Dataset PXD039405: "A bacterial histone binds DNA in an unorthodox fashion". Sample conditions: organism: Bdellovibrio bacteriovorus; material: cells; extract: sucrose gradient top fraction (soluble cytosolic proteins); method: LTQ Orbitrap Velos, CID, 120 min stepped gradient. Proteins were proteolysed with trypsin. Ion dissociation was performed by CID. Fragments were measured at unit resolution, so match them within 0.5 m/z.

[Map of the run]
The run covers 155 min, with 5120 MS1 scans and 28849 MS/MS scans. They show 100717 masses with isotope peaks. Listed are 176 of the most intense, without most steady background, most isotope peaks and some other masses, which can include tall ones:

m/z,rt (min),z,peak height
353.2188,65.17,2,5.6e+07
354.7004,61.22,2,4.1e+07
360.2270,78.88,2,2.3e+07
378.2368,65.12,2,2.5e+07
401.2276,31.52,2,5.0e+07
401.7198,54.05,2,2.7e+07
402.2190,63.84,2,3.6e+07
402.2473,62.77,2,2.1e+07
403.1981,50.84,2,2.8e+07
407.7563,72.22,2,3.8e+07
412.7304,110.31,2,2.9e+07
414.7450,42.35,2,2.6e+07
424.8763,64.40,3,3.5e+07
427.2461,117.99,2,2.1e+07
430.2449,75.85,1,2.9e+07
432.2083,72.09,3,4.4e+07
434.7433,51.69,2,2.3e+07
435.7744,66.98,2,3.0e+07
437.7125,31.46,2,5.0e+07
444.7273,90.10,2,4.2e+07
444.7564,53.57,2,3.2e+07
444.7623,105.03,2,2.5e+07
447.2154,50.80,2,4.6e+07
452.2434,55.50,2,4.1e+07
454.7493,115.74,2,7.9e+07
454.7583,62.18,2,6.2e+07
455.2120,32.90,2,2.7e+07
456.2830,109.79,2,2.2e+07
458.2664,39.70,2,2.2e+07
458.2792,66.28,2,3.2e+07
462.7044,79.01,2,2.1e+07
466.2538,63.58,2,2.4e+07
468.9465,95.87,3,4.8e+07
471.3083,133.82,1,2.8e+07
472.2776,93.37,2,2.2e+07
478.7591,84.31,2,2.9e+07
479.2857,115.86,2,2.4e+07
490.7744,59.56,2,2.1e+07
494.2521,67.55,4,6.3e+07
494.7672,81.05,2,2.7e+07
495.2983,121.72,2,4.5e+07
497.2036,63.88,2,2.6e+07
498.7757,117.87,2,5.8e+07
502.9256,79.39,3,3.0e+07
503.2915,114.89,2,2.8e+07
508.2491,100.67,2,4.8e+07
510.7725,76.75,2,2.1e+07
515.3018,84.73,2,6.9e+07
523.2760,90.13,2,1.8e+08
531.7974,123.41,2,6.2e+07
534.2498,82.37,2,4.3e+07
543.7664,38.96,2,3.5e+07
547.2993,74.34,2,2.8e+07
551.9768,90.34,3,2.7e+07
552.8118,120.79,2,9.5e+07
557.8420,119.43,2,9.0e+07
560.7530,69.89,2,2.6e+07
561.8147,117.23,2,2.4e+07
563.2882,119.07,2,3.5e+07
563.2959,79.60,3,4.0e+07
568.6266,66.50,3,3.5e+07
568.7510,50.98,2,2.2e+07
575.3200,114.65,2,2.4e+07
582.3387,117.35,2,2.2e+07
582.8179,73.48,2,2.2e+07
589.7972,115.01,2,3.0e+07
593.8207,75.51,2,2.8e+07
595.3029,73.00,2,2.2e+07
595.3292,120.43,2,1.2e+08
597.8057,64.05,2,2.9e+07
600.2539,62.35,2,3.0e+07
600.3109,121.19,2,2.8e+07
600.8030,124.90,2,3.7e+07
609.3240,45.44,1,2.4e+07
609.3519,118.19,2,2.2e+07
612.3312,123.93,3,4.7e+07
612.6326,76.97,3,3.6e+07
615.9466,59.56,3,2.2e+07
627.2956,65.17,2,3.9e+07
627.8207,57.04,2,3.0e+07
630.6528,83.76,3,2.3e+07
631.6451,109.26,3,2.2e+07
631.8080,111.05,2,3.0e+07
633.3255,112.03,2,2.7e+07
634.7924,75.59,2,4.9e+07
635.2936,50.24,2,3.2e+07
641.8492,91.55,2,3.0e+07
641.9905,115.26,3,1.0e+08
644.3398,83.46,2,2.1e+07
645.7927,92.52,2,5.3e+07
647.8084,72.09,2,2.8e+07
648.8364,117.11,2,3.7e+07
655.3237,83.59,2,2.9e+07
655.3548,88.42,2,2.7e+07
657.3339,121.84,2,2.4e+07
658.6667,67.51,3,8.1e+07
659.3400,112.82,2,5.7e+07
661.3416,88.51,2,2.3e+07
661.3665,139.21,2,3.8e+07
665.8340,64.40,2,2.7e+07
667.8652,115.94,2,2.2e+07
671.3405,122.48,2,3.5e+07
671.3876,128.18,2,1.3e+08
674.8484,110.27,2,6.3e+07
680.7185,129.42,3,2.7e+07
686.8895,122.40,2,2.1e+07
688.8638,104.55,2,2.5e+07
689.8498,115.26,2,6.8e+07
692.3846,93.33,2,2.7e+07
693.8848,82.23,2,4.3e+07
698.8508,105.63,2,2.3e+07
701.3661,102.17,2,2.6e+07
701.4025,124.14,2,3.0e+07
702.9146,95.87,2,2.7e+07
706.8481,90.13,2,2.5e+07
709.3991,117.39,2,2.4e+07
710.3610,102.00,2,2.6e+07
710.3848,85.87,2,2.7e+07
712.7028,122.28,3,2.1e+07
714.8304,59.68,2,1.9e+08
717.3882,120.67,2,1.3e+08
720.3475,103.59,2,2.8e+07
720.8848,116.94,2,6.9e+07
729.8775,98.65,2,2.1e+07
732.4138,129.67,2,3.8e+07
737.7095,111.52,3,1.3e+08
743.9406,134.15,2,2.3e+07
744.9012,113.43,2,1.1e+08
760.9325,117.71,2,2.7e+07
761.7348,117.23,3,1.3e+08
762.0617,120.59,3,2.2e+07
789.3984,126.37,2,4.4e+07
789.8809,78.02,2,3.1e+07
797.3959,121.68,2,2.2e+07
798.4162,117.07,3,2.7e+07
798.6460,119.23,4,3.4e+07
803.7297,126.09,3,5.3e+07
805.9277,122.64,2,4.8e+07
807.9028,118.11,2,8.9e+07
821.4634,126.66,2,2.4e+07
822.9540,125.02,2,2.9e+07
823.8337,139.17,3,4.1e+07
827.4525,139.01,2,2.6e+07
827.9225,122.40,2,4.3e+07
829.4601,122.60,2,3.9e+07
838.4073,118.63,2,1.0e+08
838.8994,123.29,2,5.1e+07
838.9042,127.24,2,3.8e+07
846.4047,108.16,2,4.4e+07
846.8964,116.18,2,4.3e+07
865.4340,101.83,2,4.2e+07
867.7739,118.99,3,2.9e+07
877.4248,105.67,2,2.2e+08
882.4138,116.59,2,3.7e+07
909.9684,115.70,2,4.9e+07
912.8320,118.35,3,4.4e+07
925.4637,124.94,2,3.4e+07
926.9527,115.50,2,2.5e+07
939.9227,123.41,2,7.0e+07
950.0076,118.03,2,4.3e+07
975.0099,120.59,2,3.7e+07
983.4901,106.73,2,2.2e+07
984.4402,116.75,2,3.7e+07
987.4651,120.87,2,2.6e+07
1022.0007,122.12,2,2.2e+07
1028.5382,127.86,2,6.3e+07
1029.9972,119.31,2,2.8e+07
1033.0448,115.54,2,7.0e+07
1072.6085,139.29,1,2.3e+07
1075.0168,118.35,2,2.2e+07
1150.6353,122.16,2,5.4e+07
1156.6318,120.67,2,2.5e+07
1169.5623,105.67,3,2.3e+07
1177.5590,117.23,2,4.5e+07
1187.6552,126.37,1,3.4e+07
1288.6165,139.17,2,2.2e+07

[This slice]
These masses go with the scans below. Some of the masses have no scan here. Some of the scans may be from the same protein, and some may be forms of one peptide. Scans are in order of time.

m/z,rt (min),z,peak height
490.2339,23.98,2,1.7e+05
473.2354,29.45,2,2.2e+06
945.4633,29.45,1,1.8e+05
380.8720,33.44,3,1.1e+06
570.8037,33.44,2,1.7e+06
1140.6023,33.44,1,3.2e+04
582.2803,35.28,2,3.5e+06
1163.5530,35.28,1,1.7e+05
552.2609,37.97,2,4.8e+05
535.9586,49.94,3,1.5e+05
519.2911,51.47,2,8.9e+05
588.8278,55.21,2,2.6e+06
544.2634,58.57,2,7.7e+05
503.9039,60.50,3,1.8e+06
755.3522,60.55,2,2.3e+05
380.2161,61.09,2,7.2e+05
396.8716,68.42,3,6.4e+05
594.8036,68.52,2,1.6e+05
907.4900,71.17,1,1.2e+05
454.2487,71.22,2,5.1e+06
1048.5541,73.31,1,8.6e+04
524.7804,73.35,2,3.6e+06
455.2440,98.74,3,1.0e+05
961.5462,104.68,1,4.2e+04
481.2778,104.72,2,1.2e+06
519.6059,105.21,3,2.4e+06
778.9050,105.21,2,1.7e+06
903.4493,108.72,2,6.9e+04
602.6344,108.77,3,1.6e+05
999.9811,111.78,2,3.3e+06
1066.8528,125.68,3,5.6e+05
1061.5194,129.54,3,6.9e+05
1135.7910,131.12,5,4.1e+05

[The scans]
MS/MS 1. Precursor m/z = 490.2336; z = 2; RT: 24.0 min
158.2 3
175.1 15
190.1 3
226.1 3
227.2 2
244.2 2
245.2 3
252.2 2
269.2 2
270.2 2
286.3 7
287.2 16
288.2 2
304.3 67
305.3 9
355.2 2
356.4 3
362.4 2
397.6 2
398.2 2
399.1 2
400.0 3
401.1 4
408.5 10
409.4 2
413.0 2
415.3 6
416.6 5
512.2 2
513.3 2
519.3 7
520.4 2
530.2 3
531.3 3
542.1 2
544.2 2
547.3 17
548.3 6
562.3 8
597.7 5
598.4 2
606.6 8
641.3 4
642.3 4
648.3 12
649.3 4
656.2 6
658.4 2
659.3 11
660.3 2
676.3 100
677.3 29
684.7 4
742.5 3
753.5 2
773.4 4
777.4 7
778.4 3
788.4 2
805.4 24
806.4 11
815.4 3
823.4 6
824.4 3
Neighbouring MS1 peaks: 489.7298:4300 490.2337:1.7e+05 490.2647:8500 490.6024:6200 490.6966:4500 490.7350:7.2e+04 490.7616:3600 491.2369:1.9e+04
Match: FRNEEER [99%]
Source protein: Fructose-1,6-bisphosphatase (glpX, Q6MLT6)
Marked peaks: y1+ +R 175.1, y4+ +EEE 562.3, y5+ +N 676.3, b4+ 547.3, b6+ +EE 805.4, y1-NH3+ 158.2, y3-H2O+ 415.3, y4-H2O+ 544.2, y6-NH3+ 815.4, b2-NH3+ 287.2, b3-NH3+ 401.1, b4-NH3+ 530.2, b6-NH3+ 788.4, a4+ 519.3, a5+ 648.3, a6+ 777.4, y2+ or b2+ 304.3, b5-NH3+ or y5-NH3+ 659.3, b4+ isotope 548.3, y5+ isotope 677.3, b6+ isotope 806.4

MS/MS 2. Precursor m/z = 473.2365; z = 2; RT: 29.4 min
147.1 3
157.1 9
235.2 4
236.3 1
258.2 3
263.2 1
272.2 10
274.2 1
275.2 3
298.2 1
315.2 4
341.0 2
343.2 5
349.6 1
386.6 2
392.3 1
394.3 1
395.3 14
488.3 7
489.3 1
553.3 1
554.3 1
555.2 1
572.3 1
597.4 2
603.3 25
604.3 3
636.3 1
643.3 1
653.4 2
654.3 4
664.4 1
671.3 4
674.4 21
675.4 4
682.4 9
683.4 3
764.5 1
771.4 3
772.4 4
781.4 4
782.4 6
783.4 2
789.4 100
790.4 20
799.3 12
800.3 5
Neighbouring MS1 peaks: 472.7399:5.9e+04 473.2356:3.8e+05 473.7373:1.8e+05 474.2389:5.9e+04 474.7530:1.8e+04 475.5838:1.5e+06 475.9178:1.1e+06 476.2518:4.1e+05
Match: GVDADNVQK [99%]
Source protein: Chalcone isomerase domain-containing protein (Bd1761, Q6MM80)
Marked peaks: y1+ +K 147.1, y2+ +Q 275.2, y4+ +NV 488.3, y5+ +D 603.3, y6+ +A 674.4, y7+ +D 789.4, y7++ 395.3, b2+ +GV 157.1, b3+ +D 272.2, b4+ +A 343.2, b7+ +DNV 671.3, b8+ +Q 799.3, y2-NH3+ 258.2, y7-NH3+ 772.4, b7-NH3+ 654.3, b8-H2O+ 781.4, b8-NH3+ 782.4, a4+ 315.2, y4+ isotope 489.3, y5+ isotope 604.3, y6+ isotope 675.4, b8-NH3+ isotope 783.4, y7+ isotope 790.4, b8+ isotope 800.3

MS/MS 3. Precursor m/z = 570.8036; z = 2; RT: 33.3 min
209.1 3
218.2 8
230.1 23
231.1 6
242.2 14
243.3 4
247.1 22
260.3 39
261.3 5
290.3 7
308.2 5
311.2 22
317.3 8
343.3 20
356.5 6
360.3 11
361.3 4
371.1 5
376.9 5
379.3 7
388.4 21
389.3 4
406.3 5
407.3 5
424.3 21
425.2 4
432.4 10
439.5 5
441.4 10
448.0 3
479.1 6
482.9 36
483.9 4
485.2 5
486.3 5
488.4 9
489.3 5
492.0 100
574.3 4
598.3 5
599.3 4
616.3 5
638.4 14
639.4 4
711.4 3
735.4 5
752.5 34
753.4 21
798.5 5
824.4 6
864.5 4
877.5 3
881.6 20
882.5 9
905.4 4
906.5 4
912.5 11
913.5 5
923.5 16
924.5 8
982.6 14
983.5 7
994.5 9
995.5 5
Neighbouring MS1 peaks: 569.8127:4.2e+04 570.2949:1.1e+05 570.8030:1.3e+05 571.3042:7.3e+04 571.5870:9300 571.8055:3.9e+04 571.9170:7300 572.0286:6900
Match: SATENIHAVAK [99%]
Source protein: Fructose-1,6-bisphosphatase (glpX, Q6MLT6)
Marked peaks: y2+ +AK 218.2, y3+ +V 317.3, y4+ +A 388.4, y6+ +IH 638.4, y7+ +N 752.5, y8+ +E 881.6, y8++ 441.4, y9+ +T 982.6, y9++ 492.0, b3+ +SAT 260.3, b6+ +ENI 616.3, b8+ +HA 824.4, b9+ +V 923.5, b10+ +A 994.5, y8-NH3+ 864.5, y8-H2O++ 432.4, y9-H2O++ 482.9, b3-H2O+ 242.2, b5-H2O+ 485.2, b6-H2O+ 598.3, b9-H2O+ 905.4, b9-NH3+ 906.5, y6+ isotope 639.4, y8+ isotope 882.5, b9+ isotope 924.5, y9+ isotope 983.5, b10+ isotope 995.5

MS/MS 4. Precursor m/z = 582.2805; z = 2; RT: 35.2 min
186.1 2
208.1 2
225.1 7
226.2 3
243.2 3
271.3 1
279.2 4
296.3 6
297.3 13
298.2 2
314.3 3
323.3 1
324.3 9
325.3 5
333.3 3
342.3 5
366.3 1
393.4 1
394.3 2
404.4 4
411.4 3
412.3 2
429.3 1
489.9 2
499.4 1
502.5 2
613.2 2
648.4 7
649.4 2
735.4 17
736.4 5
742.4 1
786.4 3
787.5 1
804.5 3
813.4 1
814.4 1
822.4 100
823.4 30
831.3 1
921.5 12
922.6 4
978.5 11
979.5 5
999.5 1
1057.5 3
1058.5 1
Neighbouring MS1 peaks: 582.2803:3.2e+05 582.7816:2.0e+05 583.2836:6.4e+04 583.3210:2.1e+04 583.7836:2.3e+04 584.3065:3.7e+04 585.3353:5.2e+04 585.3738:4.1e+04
Match: ANGVSSDEASVK [99%]
Source protein: Chalcone isomerase domain-containing protein (Bd1761, Q6MM80)
Marked peaks: y3+ +SVK 333.3, y4+ +A 404.4, y6+ +DE 648.4, y7+ +S 735.4, y8+ +S 822.4, y9+ +V 921.5, y10+ +G 978.5, b3+ +ANG 243.2, b4+ +V 342.3, y8-H2O+ 804.5, b3-H2O+ 225.1, b4-H2O+ 324.3, b5-H2O+ 411.4, a4+ 314.3, y6+ isotope 649.4, y7+ isotope 736.4, y8+ isotope 823.4, y9+ isotope 922.6, y10+ isotope 979.5

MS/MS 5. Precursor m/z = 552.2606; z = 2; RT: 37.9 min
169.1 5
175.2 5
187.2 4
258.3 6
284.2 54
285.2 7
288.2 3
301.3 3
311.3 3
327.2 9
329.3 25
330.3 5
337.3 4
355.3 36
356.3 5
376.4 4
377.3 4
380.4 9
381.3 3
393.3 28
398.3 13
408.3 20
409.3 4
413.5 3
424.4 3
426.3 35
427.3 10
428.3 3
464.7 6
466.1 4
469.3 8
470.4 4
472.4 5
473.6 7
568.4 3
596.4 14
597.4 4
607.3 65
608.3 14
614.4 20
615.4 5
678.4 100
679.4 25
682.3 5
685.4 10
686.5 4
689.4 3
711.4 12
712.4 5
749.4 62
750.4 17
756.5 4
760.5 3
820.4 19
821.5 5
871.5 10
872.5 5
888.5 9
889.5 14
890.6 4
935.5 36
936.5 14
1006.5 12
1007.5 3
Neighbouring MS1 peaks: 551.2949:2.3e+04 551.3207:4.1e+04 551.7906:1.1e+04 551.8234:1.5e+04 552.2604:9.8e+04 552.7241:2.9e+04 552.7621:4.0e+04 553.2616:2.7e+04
Match: PADAAAVDAM[Oxidation]R [99%]
Source protein: Fructose-1,6-bisphosphatase (glpX, Q6MLT6)
Marked peaks: y1+ +R 175.2, y3+ +AM[Oxidation] 393.3, y5+ +VD 607.3, y6+ +A 678.4, y7+ +A 749.4, y8+ +A 820.4, y9+ +D 935.5, y10+ +A 1006.5, b2+ +PA 169.1, b3+ +D 284.2, b4+ +A 355.3, b5+ +A 426.3, b7+ +AV 596.4, b8+ +D 711.4, b4-H2O+ 337.3, b5-H2O+ 408.3, a4+ 327.2, a5+ 398.3, a6+ 469.3, a7+ 568.4, b4+ isotope 356.3, b5-H2O+ isotope 409.3, b5+ isotope 427.3, b7+ isotope 597.4, y5+ isotope 608.3, y6+ isotope 679.4, b8+ isotope 712.4, y7+ isotope 750.4, y8+ isotope 821.5, y9+ isotope 936.5, y10+ isotope 1007.5

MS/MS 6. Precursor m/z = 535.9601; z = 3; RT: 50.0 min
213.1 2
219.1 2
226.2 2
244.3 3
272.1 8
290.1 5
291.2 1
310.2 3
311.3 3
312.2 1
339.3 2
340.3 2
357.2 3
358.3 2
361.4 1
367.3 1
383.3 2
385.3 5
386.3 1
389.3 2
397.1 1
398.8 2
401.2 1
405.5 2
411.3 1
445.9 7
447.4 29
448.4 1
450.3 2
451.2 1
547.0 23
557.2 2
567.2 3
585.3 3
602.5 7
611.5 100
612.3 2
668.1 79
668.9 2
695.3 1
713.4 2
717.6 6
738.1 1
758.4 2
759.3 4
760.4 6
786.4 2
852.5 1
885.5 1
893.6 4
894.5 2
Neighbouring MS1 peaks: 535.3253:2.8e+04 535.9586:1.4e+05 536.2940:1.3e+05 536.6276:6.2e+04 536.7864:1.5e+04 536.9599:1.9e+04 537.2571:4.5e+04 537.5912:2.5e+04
Match: GVDISQVFSAKDIAR [70%] / something unlisted [30%]
Source protein: Glycine betaine/proline betaine transport system ATP-binding protein ProV (proV, P14175, Escherichia coli), if the peptide is right
Marked peaks: y5+ 602.5, y7+ +SA 760.4, y11++ 611.5, y12++ +I 668.1, b3+ +GVD 272.1, b4+ +I 385.3, a3+ 244.3, a4+ 357.2, b4+ isotope 386.3

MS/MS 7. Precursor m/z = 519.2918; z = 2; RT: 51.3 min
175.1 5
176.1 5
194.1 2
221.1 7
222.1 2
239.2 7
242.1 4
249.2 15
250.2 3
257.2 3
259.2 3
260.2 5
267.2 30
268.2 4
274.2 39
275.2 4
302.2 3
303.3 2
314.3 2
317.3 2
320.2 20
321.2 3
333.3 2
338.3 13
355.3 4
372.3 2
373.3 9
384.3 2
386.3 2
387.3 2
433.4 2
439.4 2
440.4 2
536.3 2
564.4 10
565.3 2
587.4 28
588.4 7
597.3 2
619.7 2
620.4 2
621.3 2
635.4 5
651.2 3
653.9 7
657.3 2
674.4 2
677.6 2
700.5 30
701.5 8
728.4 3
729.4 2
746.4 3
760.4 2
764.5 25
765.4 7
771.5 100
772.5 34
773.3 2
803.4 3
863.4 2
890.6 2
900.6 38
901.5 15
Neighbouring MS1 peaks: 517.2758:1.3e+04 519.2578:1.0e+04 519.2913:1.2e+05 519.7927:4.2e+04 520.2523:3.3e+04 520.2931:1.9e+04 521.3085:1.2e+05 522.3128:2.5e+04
Match: HEALIAEVR [99%]
Source protein: Fructose-1,6-bisphosphatase (glpX, Q6MLT6)
Marked peaks: y1+ +R 175.1, y2+ +V 274.2, y5+ +IAE 587.4, y6+ +L 700.5, y7+ +A 771.5, y8+ +E 900.6, b2+ +HE 267.2, b3+ +A 338.3, b5+ +LI 564.4, b6+ +A 635.4, b7+ +E 764.5, b8+ +V 863.4, y2-NH3+ 257.2, b2-H2O+ 249.2, b3-H2O+ 320.2, b4-H2O+ 433.4, b7-H2O+ 746.4, a2+ 239.2, a5+ 536.3, b5+ isotope 565.3, y5+ isotope 588.4, y6+ isotope 701.5, b7+ isotope 765.4, y7+ isotope 772.5, y8+ isotope 901.5

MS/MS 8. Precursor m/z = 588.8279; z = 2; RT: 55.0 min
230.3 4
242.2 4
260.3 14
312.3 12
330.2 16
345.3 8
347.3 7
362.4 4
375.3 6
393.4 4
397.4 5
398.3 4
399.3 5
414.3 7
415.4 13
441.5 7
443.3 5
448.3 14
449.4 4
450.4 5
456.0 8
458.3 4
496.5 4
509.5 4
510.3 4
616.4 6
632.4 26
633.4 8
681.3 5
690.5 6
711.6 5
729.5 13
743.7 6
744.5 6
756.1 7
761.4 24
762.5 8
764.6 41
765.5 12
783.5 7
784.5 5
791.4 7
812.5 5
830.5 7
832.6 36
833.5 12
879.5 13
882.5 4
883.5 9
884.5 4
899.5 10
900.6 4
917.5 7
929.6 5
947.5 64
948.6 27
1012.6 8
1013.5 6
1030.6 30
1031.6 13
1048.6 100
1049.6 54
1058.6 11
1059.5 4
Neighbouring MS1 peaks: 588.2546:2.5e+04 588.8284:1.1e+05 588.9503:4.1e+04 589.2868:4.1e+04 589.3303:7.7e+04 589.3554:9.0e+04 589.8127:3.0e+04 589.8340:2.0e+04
Match: KTDAEALTSLK [99%]
Source protein: Chalcone isomerase domain-containing protein (Bd1761, Q6MM80)
Marked peaks: y2+ +LK 260.3, y3+ +S 347.3, y4+ +T 448.3, y6+ +AL 632.4, y7+ +E 761.4, y8+ +A 832.6, y9+ +D 947.5, y10+ +T 1048.6, b2+ +KT 230.3, b3+ +D 345.3, b6+ +AEA 616.4, b7+ +L 729.5, b8+ +T 830.5, b9+ +S 917.5, b10+ +L 1030.6, y2-H2O+ 242.2, y3-NH3+ 330.2, y7-NH3+ 744.5, b4-NH3+ 399.3, b8-H2O+ 812.5, b9-H2O+ 899.5, b10-H2O+ 1012.6, y4+ isotope 449.4, y6+ isotope 633.4, y7+ isotope 762.5, y8+ isotope 833.5, y9+ isotope 948.6, y10+ isotope 1049.6

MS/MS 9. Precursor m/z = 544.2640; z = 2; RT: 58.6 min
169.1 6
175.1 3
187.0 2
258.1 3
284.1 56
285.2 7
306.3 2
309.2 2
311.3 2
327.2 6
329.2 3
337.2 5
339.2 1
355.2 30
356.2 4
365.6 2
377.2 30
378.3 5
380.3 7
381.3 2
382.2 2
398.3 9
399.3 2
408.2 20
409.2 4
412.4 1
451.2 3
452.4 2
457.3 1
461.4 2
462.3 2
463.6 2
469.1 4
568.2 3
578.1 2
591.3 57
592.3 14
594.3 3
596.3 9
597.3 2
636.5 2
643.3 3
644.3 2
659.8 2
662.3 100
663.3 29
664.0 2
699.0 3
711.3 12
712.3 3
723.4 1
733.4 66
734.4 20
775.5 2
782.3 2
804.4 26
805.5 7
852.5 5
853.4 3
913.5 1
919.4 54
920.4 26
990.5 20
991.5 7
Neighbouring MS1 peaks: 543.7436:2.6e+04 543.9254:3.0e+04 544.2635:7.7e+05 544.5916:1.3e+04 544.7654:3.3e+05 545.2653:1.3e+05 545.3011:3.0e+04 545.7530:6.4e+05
Relative to scan 5, this peptide measures about 15.99 Da lighter. Shared peaks include scan 5's b2+, b3+, b4+, b7+, b8+ and y1+. Moved by the same mass: that scan's y3+ to 377.2, y5+ to 591.3, y6+ to 662.3, y7+ to 733.4, y8+ to 804.4.
Match: PADAAAVDAMR [99%]
Source protein: Fructose-1,6-bisphosphatase (glpX, Q6MLT6)
Marked peaks: y1+ +R 175.1, y3+ +AM 377.2, y5+ +VD 591.3, y6+ +A 662.3, y7+ +A 733.4, y8+ +A 804.4, y9+ +D 919.4, y10+ +A 990.5, b2+ +PA 169.1, b3+ +D 284.1, b4+ +A 355.2, b7+ +AAV 596.3, b8+ +D 711.3, b9+ +A 782.3, b4-H2O+ 337.2, b5-H2O+ 408.2, a4+ 327.2, a5+ 398.3, b4+ isotope 356.2, y3+ isotope 378.3, b5-H2O+ isotope 409.2, y5+ isotope 592.3, b7+ isotope 597.3, y6+ isotope 663.3, b8+ isotope 712.3, y7+ isotope 734.4, y8+ isotope 805.5, y9+ isotope 920.4, y10+ isotope 991.5

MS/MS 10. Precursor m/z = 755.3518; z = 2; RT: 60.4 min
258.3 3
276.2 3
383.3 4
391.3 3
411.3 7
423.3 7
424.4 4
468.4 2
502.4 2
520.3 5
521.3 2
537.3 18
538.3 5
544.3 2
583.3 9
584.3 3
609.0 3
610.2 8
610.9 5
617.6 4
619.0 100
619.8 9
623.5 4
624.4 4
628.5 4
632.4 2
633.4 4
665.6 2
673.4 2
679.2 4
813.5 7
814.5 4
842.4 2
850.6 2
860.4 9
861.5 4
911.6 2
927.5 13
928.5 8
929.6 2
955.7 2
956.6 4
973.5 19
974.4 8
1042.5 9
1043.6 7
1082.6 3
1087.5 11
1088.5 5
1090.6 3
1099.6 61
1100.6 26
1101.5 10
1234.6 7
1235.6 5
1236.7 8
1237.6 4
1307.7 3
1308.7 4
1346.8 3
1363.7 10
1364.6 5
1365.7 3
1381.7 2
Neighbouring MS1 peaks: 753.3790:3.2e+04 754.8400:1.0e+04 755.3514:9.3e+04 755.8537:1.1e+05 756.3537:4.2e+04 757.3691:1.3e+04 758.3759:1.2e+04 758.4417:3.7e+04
Match: TTAHGDNYINFEK [99%]
Source protein: Cytochrome c oxidase subunit 1 (ctaD, Q6MR14)
Marked peaks: y2+ +EK 276.2, y3+ +F 423.3, y4+ +N 537.3, y6+ +YI 813.5, y7+ +N 927.5, y8+ +D 1042.5, y9+ +G 1099.6, y10+ +H 1236.7, y10++ 619.0, y11+ +A 1307.7, b4+ 411.3, b5+ +G 468.4, b6+ +D 583.3, b8+ +NY 860.4, b9+ +I 973.5, b10+ +N 1087.5, b11+ +F 1234.6, b12+ +E 1363.7, y2-H2O+ 258.3, y4-NH3+ 520.3, y5-H2O+ 632.4, y5-NH3+ 633.4, y9-NH3+ 1082.6, b8-H2O+ 842.4, a4+ 383.3, y4+ isotope 538.3, b6+ isotope 584.3, y6+ isotope 814.5, b8+ isotope 861.5, y7+ isotope 928.5, b9+ isotope 974.4, y8+ isotope 1043.6, b10+ isotope 1088.5, y9+ isotope 1100.6, b11+ isotope 1235.6, y10+ isotope 1237.6, b12+ isotope 1364.6

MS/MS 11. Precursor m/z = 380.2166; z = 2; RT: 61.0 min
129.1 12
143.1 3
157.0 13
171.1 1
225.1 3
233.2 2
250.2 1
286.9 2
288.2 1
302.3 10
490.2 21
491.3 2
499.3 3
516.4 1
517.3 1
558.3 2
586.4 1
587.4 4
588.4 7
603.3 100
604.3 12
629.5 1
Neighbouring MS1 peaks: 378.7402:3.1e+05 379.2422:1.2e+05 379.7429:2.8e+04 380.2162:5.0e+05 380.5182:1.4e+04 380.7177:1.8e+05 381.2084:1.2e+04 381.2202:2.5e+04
Match: GVIDIDK [55%] / something unlisted [45%]
Source protein: Fructose-1,6-bisphosphatase (glpX, Q6MLT6), if the peptide is right
Marked peaks: y4+ 490.2, y5+ +I 603.3, y5++ 302.3, b2+ +GV 157.0, a2+ or y1-H2O+ 129.1, y4+ isotope 491.3, y5+ isotope 604.3

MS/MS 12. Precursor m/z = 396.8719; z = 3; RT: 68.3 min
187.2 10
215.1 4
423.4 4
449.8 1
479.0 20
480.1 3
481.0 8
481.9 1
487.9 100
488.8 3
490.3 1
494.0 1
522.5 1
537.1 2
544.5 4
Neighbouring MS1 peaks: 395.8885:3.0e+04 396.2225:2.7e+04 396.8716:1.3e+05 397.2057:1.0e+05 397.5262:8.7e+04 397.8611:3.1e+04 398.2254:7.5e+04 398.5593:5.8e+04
Match: TIEAFHDLSR [90%]
Source protein: Fructose-1,6-bisphosphatase (glpX, Q6MLT6)
Marked peaks: y7++ 423.4, y8++ +E 487.9, b2+ +TI 215.1, y8-H2O++ 479.0, a2+ 187.2

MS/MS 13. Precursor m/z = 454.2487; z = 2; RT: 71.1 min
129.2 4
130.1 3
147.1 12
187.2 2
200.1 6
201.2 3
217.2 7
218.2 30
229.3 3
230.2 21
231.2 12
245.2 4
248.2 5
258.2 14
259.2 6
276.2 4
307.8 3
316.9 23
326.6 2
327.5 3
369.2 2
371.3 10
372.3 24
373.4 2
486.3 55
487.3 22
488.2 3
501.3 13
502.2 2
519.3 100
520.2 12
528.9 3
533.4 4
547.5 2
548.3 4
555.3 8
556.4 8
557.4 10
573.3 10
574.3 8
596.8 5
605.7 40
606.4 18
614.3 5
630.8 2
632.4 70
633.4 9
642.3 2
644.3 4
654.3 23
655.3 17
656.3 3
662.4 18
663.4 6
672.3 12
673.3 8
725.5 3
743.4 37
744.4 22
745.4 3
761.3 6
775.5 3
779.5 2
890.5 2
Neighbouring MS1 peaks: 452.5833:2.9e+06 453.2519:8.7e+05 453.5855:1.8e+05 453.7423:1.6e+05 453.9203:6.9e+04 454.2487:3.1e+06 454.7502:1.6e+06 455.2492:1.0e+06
Match: QFLDSVAK [99%]
Source protein: Chalcone isomerase domain-containing protein (Bd1761, Q6MM80)
Marked peaks: y1+ +K 147.1, y2+ +A 218.2, y5+ +DSV 519.3, y6+ +L 632.4, y6++ 316.9, y7+ +F 779.5, b2+ +QF 276.2, y1-H2O+ 129.2, y2-H2O+ 200.1, y5-H2O+ 501.3, y6-H2O+ 614.3, b2-H2O+ 258.2, b3-H2O+ 371.3, b3-NH3+ 372.3, b4-H2O+ 486.3, b5-H2O+ 573.3, b6-H2O+ 672.3, b7-H2O+ 743.4, a2+ 248.2, a6+ 662.4, b3-NH3+ isotope 373.4, y5+ isotope 520.2, y6+ isotope 633.4

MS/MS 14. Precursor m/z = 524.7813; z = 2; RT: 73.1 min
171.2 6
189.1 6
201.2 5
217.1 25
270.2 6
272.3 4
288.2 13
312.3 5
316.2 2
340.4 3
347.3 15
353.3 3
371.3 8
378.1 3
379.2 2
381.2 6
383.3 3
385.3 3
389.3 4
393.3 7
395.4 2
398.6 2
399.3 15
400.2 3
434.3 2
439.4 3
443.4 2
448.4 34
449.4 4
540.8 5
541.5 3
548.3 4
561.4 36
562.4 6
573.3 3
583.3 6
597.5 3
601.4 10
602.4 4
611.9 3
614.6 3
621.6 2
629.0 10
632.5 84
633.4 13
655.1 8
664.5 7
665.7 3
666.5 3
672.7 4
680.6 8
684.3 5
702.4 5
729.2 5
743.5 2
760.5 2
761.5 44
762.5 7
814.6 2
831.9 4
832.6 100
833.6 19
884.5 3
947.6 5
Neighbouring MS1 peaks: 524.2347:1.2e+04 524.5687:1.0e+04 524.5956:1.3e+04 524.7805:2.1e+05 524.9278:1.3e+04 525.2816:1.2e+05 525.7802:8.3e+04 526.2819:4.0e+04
Relative to scan 8, this peptide measures about 128.09 Da lighter. Shared peaks include scan 8's y3+, y4+, y6+, y7+, y8+ and y9+. Moved by the same mass: that scan's b3+ to 217.1 (b2+ here), b7+ to 601.4 (b6+ here), b8+ to 702.4 (b7+ here).
Match: TDAEALTSLK [99%]
Source protein: Chalcone isomerase domain-containing protein (Bd1761, Q6MM80)
Marked peaks: y3+ +SLK 347.3, y4+ +T 448.4, y5+ +L 561.4, y6+ +A 632.5, y7+ +E 761.5, y8+ +A 832.6, y9+ +D 947.6, b2+ +TD 217.1, b3+ +A 288.2, b6+ +EAL 601.4, b7+ +T 702.4, y7-H2O+ 743.5, b3-H2O+ 270.2, b4-H2O+ 399.3, b6-H2O+ 583.3, b7-H2O+ 684.3, b9-H2O+ 884.5, a2+ 189.1, a4+ 389.3, a6+ 573.3, y4+ isotope 449.4, y5+ isotope 562.4, b6+ isotope 602.4, y6+ isotope 633.4, y7+ isotope 762.5, y8+ isotope 833.6

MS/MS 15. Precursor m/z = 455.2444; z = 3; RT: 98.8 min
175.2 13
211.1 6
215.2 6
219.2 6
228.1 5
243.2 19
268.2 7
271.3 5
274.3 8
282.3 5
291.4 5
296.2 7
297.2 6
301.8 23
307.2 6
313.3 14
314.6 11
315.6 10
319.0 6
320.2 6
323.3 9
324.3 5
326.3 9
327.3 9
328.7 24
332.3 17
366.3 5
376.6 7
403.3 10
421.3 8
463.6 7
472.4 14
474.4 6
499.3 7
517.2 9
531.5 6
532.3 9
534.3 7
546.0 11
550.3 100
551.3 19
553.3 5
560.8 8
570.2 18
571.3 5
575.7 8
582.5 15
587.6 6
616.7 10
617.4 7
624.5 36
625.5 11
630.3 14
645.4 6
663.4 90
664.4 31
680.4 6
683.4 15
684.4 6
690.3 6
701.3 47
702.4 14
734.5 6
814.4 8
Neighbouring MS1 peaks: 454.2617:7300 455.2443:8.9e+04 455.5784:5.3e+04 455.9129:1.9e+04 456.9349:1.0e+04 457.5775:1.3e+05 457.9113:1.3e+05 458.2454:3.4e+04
Match: MDRNLALEFVR [99%]
Source protein: Fructose-1,6-bisphosphatase (glpX, Q6MLT6)
Marked peaks: y1+ +R 175.2, y2+ +V 274.3, y3+ +F 421.3, y3++ 211.1, y4+ +E 550.3, y5+ +L 663.4, y5++ 332.3, y6+ +A 734.5, y10++ 616.7, b4+ 517.2, b5+ +L 630.3, b6+ +A 701.3, b7+ +L 814.4, b9++ +EF 546.0, y4-H2O+ 532.3, y5-H2O+ 645.4, y5-H2O++ 323.3, a2+ 219.2, b3+ or y3-H2O+ 403.3, b8++ or y8-H2O++ 472.4, y4+ isotope 551.3, y5+ isotope 664.4, b6+ isotope 702.4

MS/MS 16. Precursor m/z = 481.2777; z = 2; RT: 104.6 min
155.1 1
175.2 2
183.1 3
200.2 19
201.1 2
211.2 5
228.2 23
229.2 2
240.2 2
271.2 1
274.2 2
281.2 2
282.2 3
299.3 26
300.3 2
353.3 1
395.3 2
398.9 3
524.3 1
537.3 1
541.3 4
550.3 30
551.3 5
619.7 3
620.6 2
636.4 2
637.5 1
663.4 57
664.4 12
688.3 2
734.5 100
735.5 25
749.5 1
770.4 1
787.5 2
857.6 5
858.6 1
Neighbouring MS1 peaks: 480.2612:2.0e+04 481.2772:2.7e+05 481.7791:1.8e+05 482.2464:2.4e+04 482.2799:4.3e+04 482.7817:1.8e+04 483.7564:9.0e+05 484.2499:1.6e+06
Against scan 15, the neutral mass is about 402.17 Da lighter. Shared peaks include scan 15's y1+, y2+, y4+, y5+ and y6+. Moved by the same mass: that scan's b5+ to 228.2 (b2+ here), b6+ to 299.3 (b3+ here).
Match: NLALEFVR [99%]
Source protein: Fructose-1,6-bisphosphatase (glpX, Q6MLT6)
Marked peaks: y1+ +R 175.2, y2+ +V 274.2, y4+ +EF 550.3, y5+ +L 663.4, y6+ +A 734.5, b2+ +NL 228.2, b3+ +A 299.3, b5+ +LE 541.3, b7+ +FV 787.5, b2-NH3+ 211.2, b3-H2O+ 281.2, b3-NH3+ 282.2, a2+ 200.2, y4+ isotope 551.3, y5+ isotope 664.4, y6+ isotope 735.5

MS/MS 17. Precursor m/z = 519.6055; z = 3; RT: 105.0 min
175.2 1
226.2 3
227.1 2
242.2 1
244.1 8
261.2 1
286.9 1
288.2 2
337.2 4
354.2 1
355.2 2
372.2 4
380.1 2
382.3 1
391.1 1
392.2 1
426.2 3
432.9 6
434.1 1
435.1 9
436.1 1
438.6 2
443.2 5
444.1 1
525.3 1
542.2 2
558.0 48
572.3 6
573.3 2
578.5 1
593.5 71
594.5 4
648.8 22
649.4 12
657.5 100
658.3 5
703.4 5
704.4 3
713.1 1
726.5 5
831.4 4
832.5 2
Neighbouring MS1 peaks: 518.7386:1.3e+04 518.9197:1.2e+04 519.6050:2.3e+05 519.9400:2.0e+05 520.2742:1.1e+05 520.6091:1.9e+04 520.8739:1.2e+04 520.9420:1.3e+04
Match: DQQAVAIQMHFLR [99%]
Source protein: Chalcone isomerase domain-containing protein (Bd1761, Q6MM80)
Marked peaks: y3+ +FLR 435.1, y4+ +H 572.3, y5+ +M 703.4, y6+ +Q 831.4, y9++ +VAI 558.0, y10++ +A 593.5, y11++ +Q 657.5, b2+ +DQ 244.1, b3+ +Q 372.2, b4+ +A 443.2, b5+ +V 542.2, b7+ +AI 726.5, b2-H2O+ 226.2, b4-NH3+ 426.2, y11-NH3++ or y11-H2O++ 648.8, y3+ isotope 436.1, b4+ isotope 444.1, y4+ isotope 573.3, y5+ isotope 704.4, y6+ isotope 832.5

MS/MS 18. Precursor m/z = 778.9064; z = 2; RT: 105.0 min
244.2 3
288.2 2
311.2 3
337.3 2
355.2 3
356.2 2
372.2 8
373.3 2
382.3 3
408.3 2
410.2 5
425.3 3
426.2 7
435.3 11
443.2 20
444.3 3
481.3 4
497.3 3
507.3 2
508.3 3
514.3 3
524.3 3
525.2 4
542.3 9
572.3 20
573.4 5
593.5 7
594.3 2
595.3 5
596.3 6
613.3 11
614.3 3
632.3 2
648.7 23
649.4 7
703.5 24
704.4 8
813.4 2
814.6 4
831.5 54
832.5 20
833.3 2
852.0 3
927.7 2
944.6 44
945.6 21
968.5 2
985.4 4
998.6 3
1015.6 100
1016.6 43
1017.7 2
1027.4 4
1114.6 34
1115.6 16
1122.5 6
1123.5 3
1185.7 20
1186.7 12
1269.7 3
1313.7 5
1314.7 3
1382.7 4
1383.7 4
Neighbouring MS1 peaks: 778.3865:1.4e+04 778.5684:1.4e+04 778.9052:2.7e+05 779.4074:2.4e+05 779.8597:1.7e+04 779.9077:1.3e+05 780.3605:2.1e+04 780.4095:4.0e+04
The same neutral mass as scan 17, in a different charge state and at about the same time. Recurring here: scan 17's b3+, b4+, b5+, y3+, y4+, y5+, y6+ and y10++.
Match: DQQAVAIQMHFLR [99%]
Source protein: Chalcone isomerase domain-containing protein (Bd1761, Q6MM80)
Marked peaks: y2+ +LR 288.2, y3+ +F 435.3, y4+ +H 572.3, y5+ +M 703.5, y6+ +Q 831.5, y7+ +I 944.6, y8+ +A 1015.6, y8++ 508.3, y9+ +V 1114.6, y10+ +A 1185.7, y10++ 593.5, y11+ +Q 1313.7, b2+ +DQ 244.2, b3+ +Q 372.2, b4+ +A 443.2, b5+ +V 542.3, b6+ +A 613.3, b9+ +IQM 985.4, b10+ +H 1122.5, b11+ +F 1269.7, b12+ +L 1382.7, y6-H2O+ 813.4, y8-NH3+ 998.6, b3-NH3+ 355.2, b4-H2O+ 425.3, b4-NH3+ 426.2, b5-H2O+ 524.3, b5-NH3+ 525.2, b6-H2O+ 595.3, b6-NH3+ 596.3, b9-NH3+ 968.5, a5+ 514.3, b3+ isotope 373.3, b4+ isotope 444.3, y4+ isotope 573.4, b6+ isotope 614.3, y5+ isotope 704.4, y6+ isotope 832.5, y7+ isotope 945.6, y8+ isotope 1016.6, y9+ isotope 1115.6, b10+ isotope 1123.5, y10+ isotope 1186.7, y11+ isotope 1314.7, b12+ isotope 1383.7

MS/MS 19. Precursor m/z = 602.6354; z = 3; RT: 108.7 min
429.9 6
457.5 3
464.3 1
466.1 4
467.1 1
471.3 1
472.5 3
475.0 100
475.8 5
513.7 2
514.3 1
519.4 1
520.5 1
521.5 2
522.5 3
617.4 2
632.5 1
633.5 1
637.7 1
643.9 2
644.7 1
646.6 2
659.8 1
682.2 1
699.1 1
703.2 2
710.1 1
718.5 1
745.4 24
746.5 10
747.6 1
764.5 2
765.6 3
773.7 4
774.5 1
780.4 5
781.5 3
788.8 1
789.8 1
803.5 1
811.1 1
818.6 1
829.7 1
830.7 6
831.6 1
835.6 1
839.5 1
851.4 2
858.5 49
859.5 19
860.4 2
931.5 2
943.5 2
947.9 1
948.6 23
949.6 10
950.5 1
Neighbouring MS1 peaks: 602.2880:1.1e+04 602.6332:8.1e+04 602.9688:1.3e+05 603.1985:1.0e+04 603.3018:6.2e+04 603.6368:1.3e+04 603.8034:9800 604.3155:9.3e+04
Match: RYFDYIPAYENLNK [99%]
Source protein: Cytochrome c oxidase subunit 1 (ctaD, Q6MR14)
Marked peaks: y5+ 617.4, y6+ +Y 780.4, y7+ +A 851.4, y8+ +P 948.6, y8++ 475.0, b5+ 745.4, b6+ +I 858.5, b6++ 429.9, b12++ 773.7, b13++ +N 830.7, y9-H2O++ 522.5, b12-H2O++ 764.5, b5+ isotope 746.5, y6+ isotope 781.5, b6+ isotope 859.5, y8+ isotope 949.6

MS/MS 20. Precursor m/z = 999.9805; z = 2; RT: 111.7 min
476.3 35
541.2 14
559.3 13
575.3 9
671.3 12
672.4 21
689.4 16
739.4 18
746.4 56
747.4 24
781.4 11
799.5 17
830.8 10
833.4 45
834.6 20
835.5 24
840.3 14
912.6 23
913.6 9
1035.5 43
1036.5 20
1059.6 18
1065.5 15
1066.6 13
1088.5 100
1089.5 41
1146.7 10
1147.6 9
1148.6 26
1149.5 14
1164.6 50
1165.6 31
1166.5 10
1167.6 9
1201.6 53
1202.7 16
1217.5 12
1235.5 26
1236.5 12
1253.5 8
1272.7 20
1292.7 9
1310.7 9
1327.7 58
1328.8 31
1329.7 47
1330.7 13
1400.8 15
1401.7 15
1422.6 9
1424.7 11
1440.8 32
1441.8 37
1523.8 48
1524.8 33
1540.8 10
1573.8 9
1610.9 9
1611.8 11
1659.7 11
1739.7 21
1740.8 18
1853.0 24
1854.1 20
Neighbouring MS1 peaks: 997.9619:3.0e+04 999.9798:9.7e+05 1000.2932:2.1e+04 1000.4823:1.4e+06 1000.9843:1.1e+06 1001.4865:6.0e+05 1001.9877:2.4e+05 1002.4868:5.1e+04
Match: DGSEAVLYETTSGNVSEIK [99%]
Source protein: Chalcone isomerase domain-containing protein (Bd1761, Q6MM80)
Marked peaks: y4+ 476.3, y5+ +V 575.3, y6+ +N 689.4, y7+ +G 746.4, y8+ +S 833.4, y10+ +TT 1035.5, y11+ +E 1164.6, y12+ +Y 1327.7, y13+ +L 1440.8, b6+ 559.3, b7+ +L 672.4, b8+ +Y 835.5, b10+ +ET 1065.5, b12+ +TS 1253.5, b13+ +G 1310.7, b14+ +N 1424.7, b15+ +V 1523.8, b18+ +SEI 1853.0, y11-H2O+ 1146.7, b6-H2O+ 541.2, b11-H2O+ 1148.6, b12-H2O+ 1235.5, b13-H2O+ 1292.7, y15+ or b16+ 1610.9, b17+ or y16+ 1739.7, y7+ isotope 747.4, y8+ isotope 834.6, y10+ isotope 1036.5, y11-H2O+ isotope 1147.6, b11-H2O+ isotope 1149.5, y11+ isotope 1165.6, b12-H2O+ isotope 1236.5, y12+ isotope 1328.8, b15+ isotope 1524.8, b18+ isotope 1854.1

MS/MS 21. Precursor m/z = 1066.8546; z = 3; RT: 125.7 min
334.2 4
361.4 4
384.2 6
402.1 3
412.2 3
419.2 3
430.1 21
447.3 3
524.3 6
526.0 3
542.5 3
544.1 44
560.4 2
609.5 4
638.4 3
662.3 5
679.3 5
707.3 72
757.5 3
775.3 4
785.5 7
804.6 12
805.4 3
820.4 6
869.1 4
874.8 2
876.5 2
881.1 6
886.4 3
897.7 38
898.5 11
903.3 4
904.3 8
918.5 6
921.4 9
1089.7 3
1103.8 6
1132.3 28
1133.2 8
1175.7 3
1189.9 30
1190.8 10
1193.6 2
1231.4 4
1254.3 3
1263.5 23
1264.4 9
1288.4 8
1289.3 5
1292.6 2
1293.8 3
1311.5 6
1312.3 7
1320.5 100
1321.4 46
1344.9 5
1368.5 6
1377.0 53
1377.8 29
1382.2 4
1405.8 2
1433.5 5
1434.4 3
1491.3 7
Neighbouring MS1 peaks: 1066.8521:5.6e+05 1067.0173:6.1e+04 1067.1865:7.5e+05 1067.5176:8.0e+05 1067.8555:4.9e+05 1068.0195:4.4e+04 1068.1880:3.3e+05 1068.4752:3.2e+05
Match: AFDIINM[Oxidation]DGTVVIGEGERDEAPMLYIGEK [99%]
Source protein: Fructose-1,6-bisphosphatase (glpX, Q6MLT6)
Marked peaks: y5+ 609.5, y14++ 804.6, y15++ +E 869.1, y16++ +G 897.7, y20++ 1103.8, y21++ +G 1132.3, y22++ +D 1189.9, y23++ +M[Oxidation] 1263.5, y24++ +N 1320.5, y25++ +I 1377.0, b3+ +AFD 334.2, b4+ +I 447.3, b5+ +I 560.4, b11+ 1193.6, b12+ +V 1292.6, b13+ +I 1405.8, b20++ 1089.7

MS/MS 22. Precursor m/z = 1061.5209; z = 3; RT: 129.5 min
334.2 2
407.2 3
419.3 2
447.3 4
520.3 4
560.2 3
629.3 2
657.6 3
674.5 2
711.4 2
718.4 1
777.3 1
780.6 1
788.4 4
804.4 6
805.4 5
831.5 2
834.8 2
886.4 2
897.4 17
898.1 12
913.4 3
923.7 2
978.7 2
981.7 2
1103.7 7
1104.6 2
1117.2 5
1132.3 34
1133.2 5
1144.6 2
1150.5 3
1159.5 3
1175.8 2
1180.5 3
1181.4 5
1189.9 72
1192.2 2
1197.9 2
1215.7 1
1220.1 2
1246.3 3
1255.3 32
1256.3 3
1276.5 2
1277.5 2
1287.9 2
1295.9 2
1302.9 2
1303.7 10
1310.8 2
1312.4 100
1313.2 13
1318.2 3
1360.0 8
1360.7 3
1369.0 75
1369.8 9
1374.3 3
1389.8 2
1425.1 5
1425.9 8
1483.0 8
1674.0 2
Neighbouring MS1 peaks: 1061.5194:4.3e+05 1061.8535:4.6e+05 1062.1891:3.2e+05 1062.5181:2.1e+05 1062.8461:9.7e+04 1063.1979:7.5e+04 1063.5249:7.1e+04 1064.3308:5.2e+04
Against scan 21, this peptide measures about 16.00 Da lighter. Shared peaks include scan 21's b3+, b4+, b5+, y14++, y16++, y20++, y21++ and y22++. Moved by the same mass, divided by the ion's charge: that scan's b12+ to 1276.5, y23++ to 1255.3, y24++ to 1312.4, y25++ to 1369.0.
Match: AFDIINMDGTVVIGEGERDEAPMLYIGEK [99%]
Source protein: Fructose-1,6-bisphosphatase (glpX, Q6MLT6)
Marked peaks: y10+ 1150.5, y14++ 804.4, y16++ +GE 897.4, y20++ 1103.7, y21++ +G 1132.3, y22++ +D 1189.9, y23++ +M 1255.3, y24++ +N 1312.4, y25++ +I 1369.0, y26++ +I 1425.1, y27++ +D 1483.0, b3+ +AFD 334.2, b4+ +I 447.3, b5+ +I 560.2, b6+ +N 674.5, b12+ 1276.5, b21++ 1117.2, b26++ 1425.9, y23-H2O++ 1246.3, b11-H2O+ 1159.5, b12+ isotope 1277.5

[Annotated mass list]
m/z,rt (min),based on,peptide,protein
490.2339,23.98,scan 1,FRNEEER,glpX
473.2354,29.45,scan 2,GVDADNVQK,Chalcone isomerase domain-containing protein (Q6MM80)
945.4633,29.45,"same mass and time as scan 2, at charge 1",GVDADNVQK,Chalcone isomerase domain-containing protein (Q6MM80)
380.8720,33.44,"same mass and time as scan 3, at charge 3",SATENIHAVAK,glpX
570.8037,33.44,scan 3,SATENIHAVAK,glpX
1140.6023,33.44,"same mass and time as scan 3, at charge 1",SATENIHAVAK,glpX
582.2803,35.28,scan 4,ANGVSSDEASVK,Chalcone isomerase domain-containing protein (Q6MM80)
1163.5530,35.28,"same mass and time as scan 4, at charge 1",ANGVSSDEASVK,Chalcone isomerase domain-containing protein (Q6MM80)
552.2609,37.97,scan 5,PADAAAVDAM[Oxidation]R,glpX
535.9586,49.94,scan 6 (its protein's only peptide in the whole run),GVDISQVFSAKDIAR (uncertain),"proV, if the peptide is right (rests on one peptide)"
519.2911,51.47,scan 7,HEALIAEVR,glpX
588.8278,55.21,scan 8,KTDAEALTSLK,Chalcone isomerase domain-containing protein (Q6MM80)
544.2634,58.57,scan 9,PADAAAVDAMR,glpX
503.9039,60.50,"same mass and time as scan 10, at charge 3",TTAHGDNYINFEK,ctaD
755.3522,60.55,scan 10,TTAHGDNYINFEK,ctaD
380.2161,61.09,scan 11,GVIDIDK (uncertain),"glpX, if the peptide is right"
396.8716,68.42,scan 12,TIEAFHDLSR,glpX
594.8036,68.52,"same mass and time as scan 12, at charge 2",TIEAFHDLSR,glpX
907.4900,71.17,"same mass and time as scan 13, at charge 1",QFLDSVAK,Chalcone isomerase domain-containing protein (Q6MM80)
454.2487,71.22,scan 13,QFLDSVAK,Chalcone isomerase domain-containing protein (Q6MM80)
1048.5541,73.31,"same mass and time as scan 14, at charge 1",TDAEALTSLK,Chalcone isomerase domain-containing protein (Q6MM80)
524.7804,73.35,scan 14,TDAEALTSLK,Chalcone isomerase domain-containing protein (Q6MM80)
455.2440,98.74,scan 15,MDRNLALEFVR,glpX
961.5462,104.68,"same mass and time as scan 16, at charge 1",NLALEFVR,glpX
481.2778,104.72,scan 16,NLALEFVR,glpX
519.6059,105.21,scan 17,DQQAVAIQMHFLR,Chalcone isomerase domain-containing protein (Q6MM80)
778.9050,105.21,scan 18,DQQAVAIQMHFLR,Chalcone isomerase domain-containing protein (Q6MM80)
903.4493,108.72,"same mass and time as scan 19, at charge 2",RYFDYIPAYENLNK,ctaD
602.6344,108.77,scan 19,RYFDYIPAYENLNK,ctaD
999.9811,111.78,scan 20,DGSEAVLYETTSGNVSEIK,Chalcone isomerase domain-containing protein (Q6MM80)
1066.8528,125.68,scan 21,AFDIINM[Oxidation]DGTVVIGEGERDEAPMLYIGEK,glpX
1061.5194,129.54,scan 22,AFDIINMDGTVVIGEGERDEAPMLYIGEK,glpX
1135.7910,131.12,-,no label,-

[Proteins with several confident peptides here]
- Scans 1, 3, 5, 7, 9, 12, 15, 16, 21 and 22: 8 peptides of Fructose-1,6-bisphosphatase (glpX, Q6MLT6). These scans cover residues 1-11, 31-41, 43-71, 140-150, 169-177, 236-242 and 307-316 of its 320 residues. Scan 11 may belong here too.
- Scans 2, 4, 8, 13, 14, 17, 18 and 20: 7 peptides of Chalcone isomerase domain-containing protein (Bd1761, Q6MM80). These scans cover residues 104-136, 144-163 and 182-200 of its 232 residues.
- Scans 10 and 19: 2 peptides of Cytochrome c oxidase subunit 1 (ctaD, Q6MR14). These scans cover residues 4-16 and 455-468 of its 535 residues.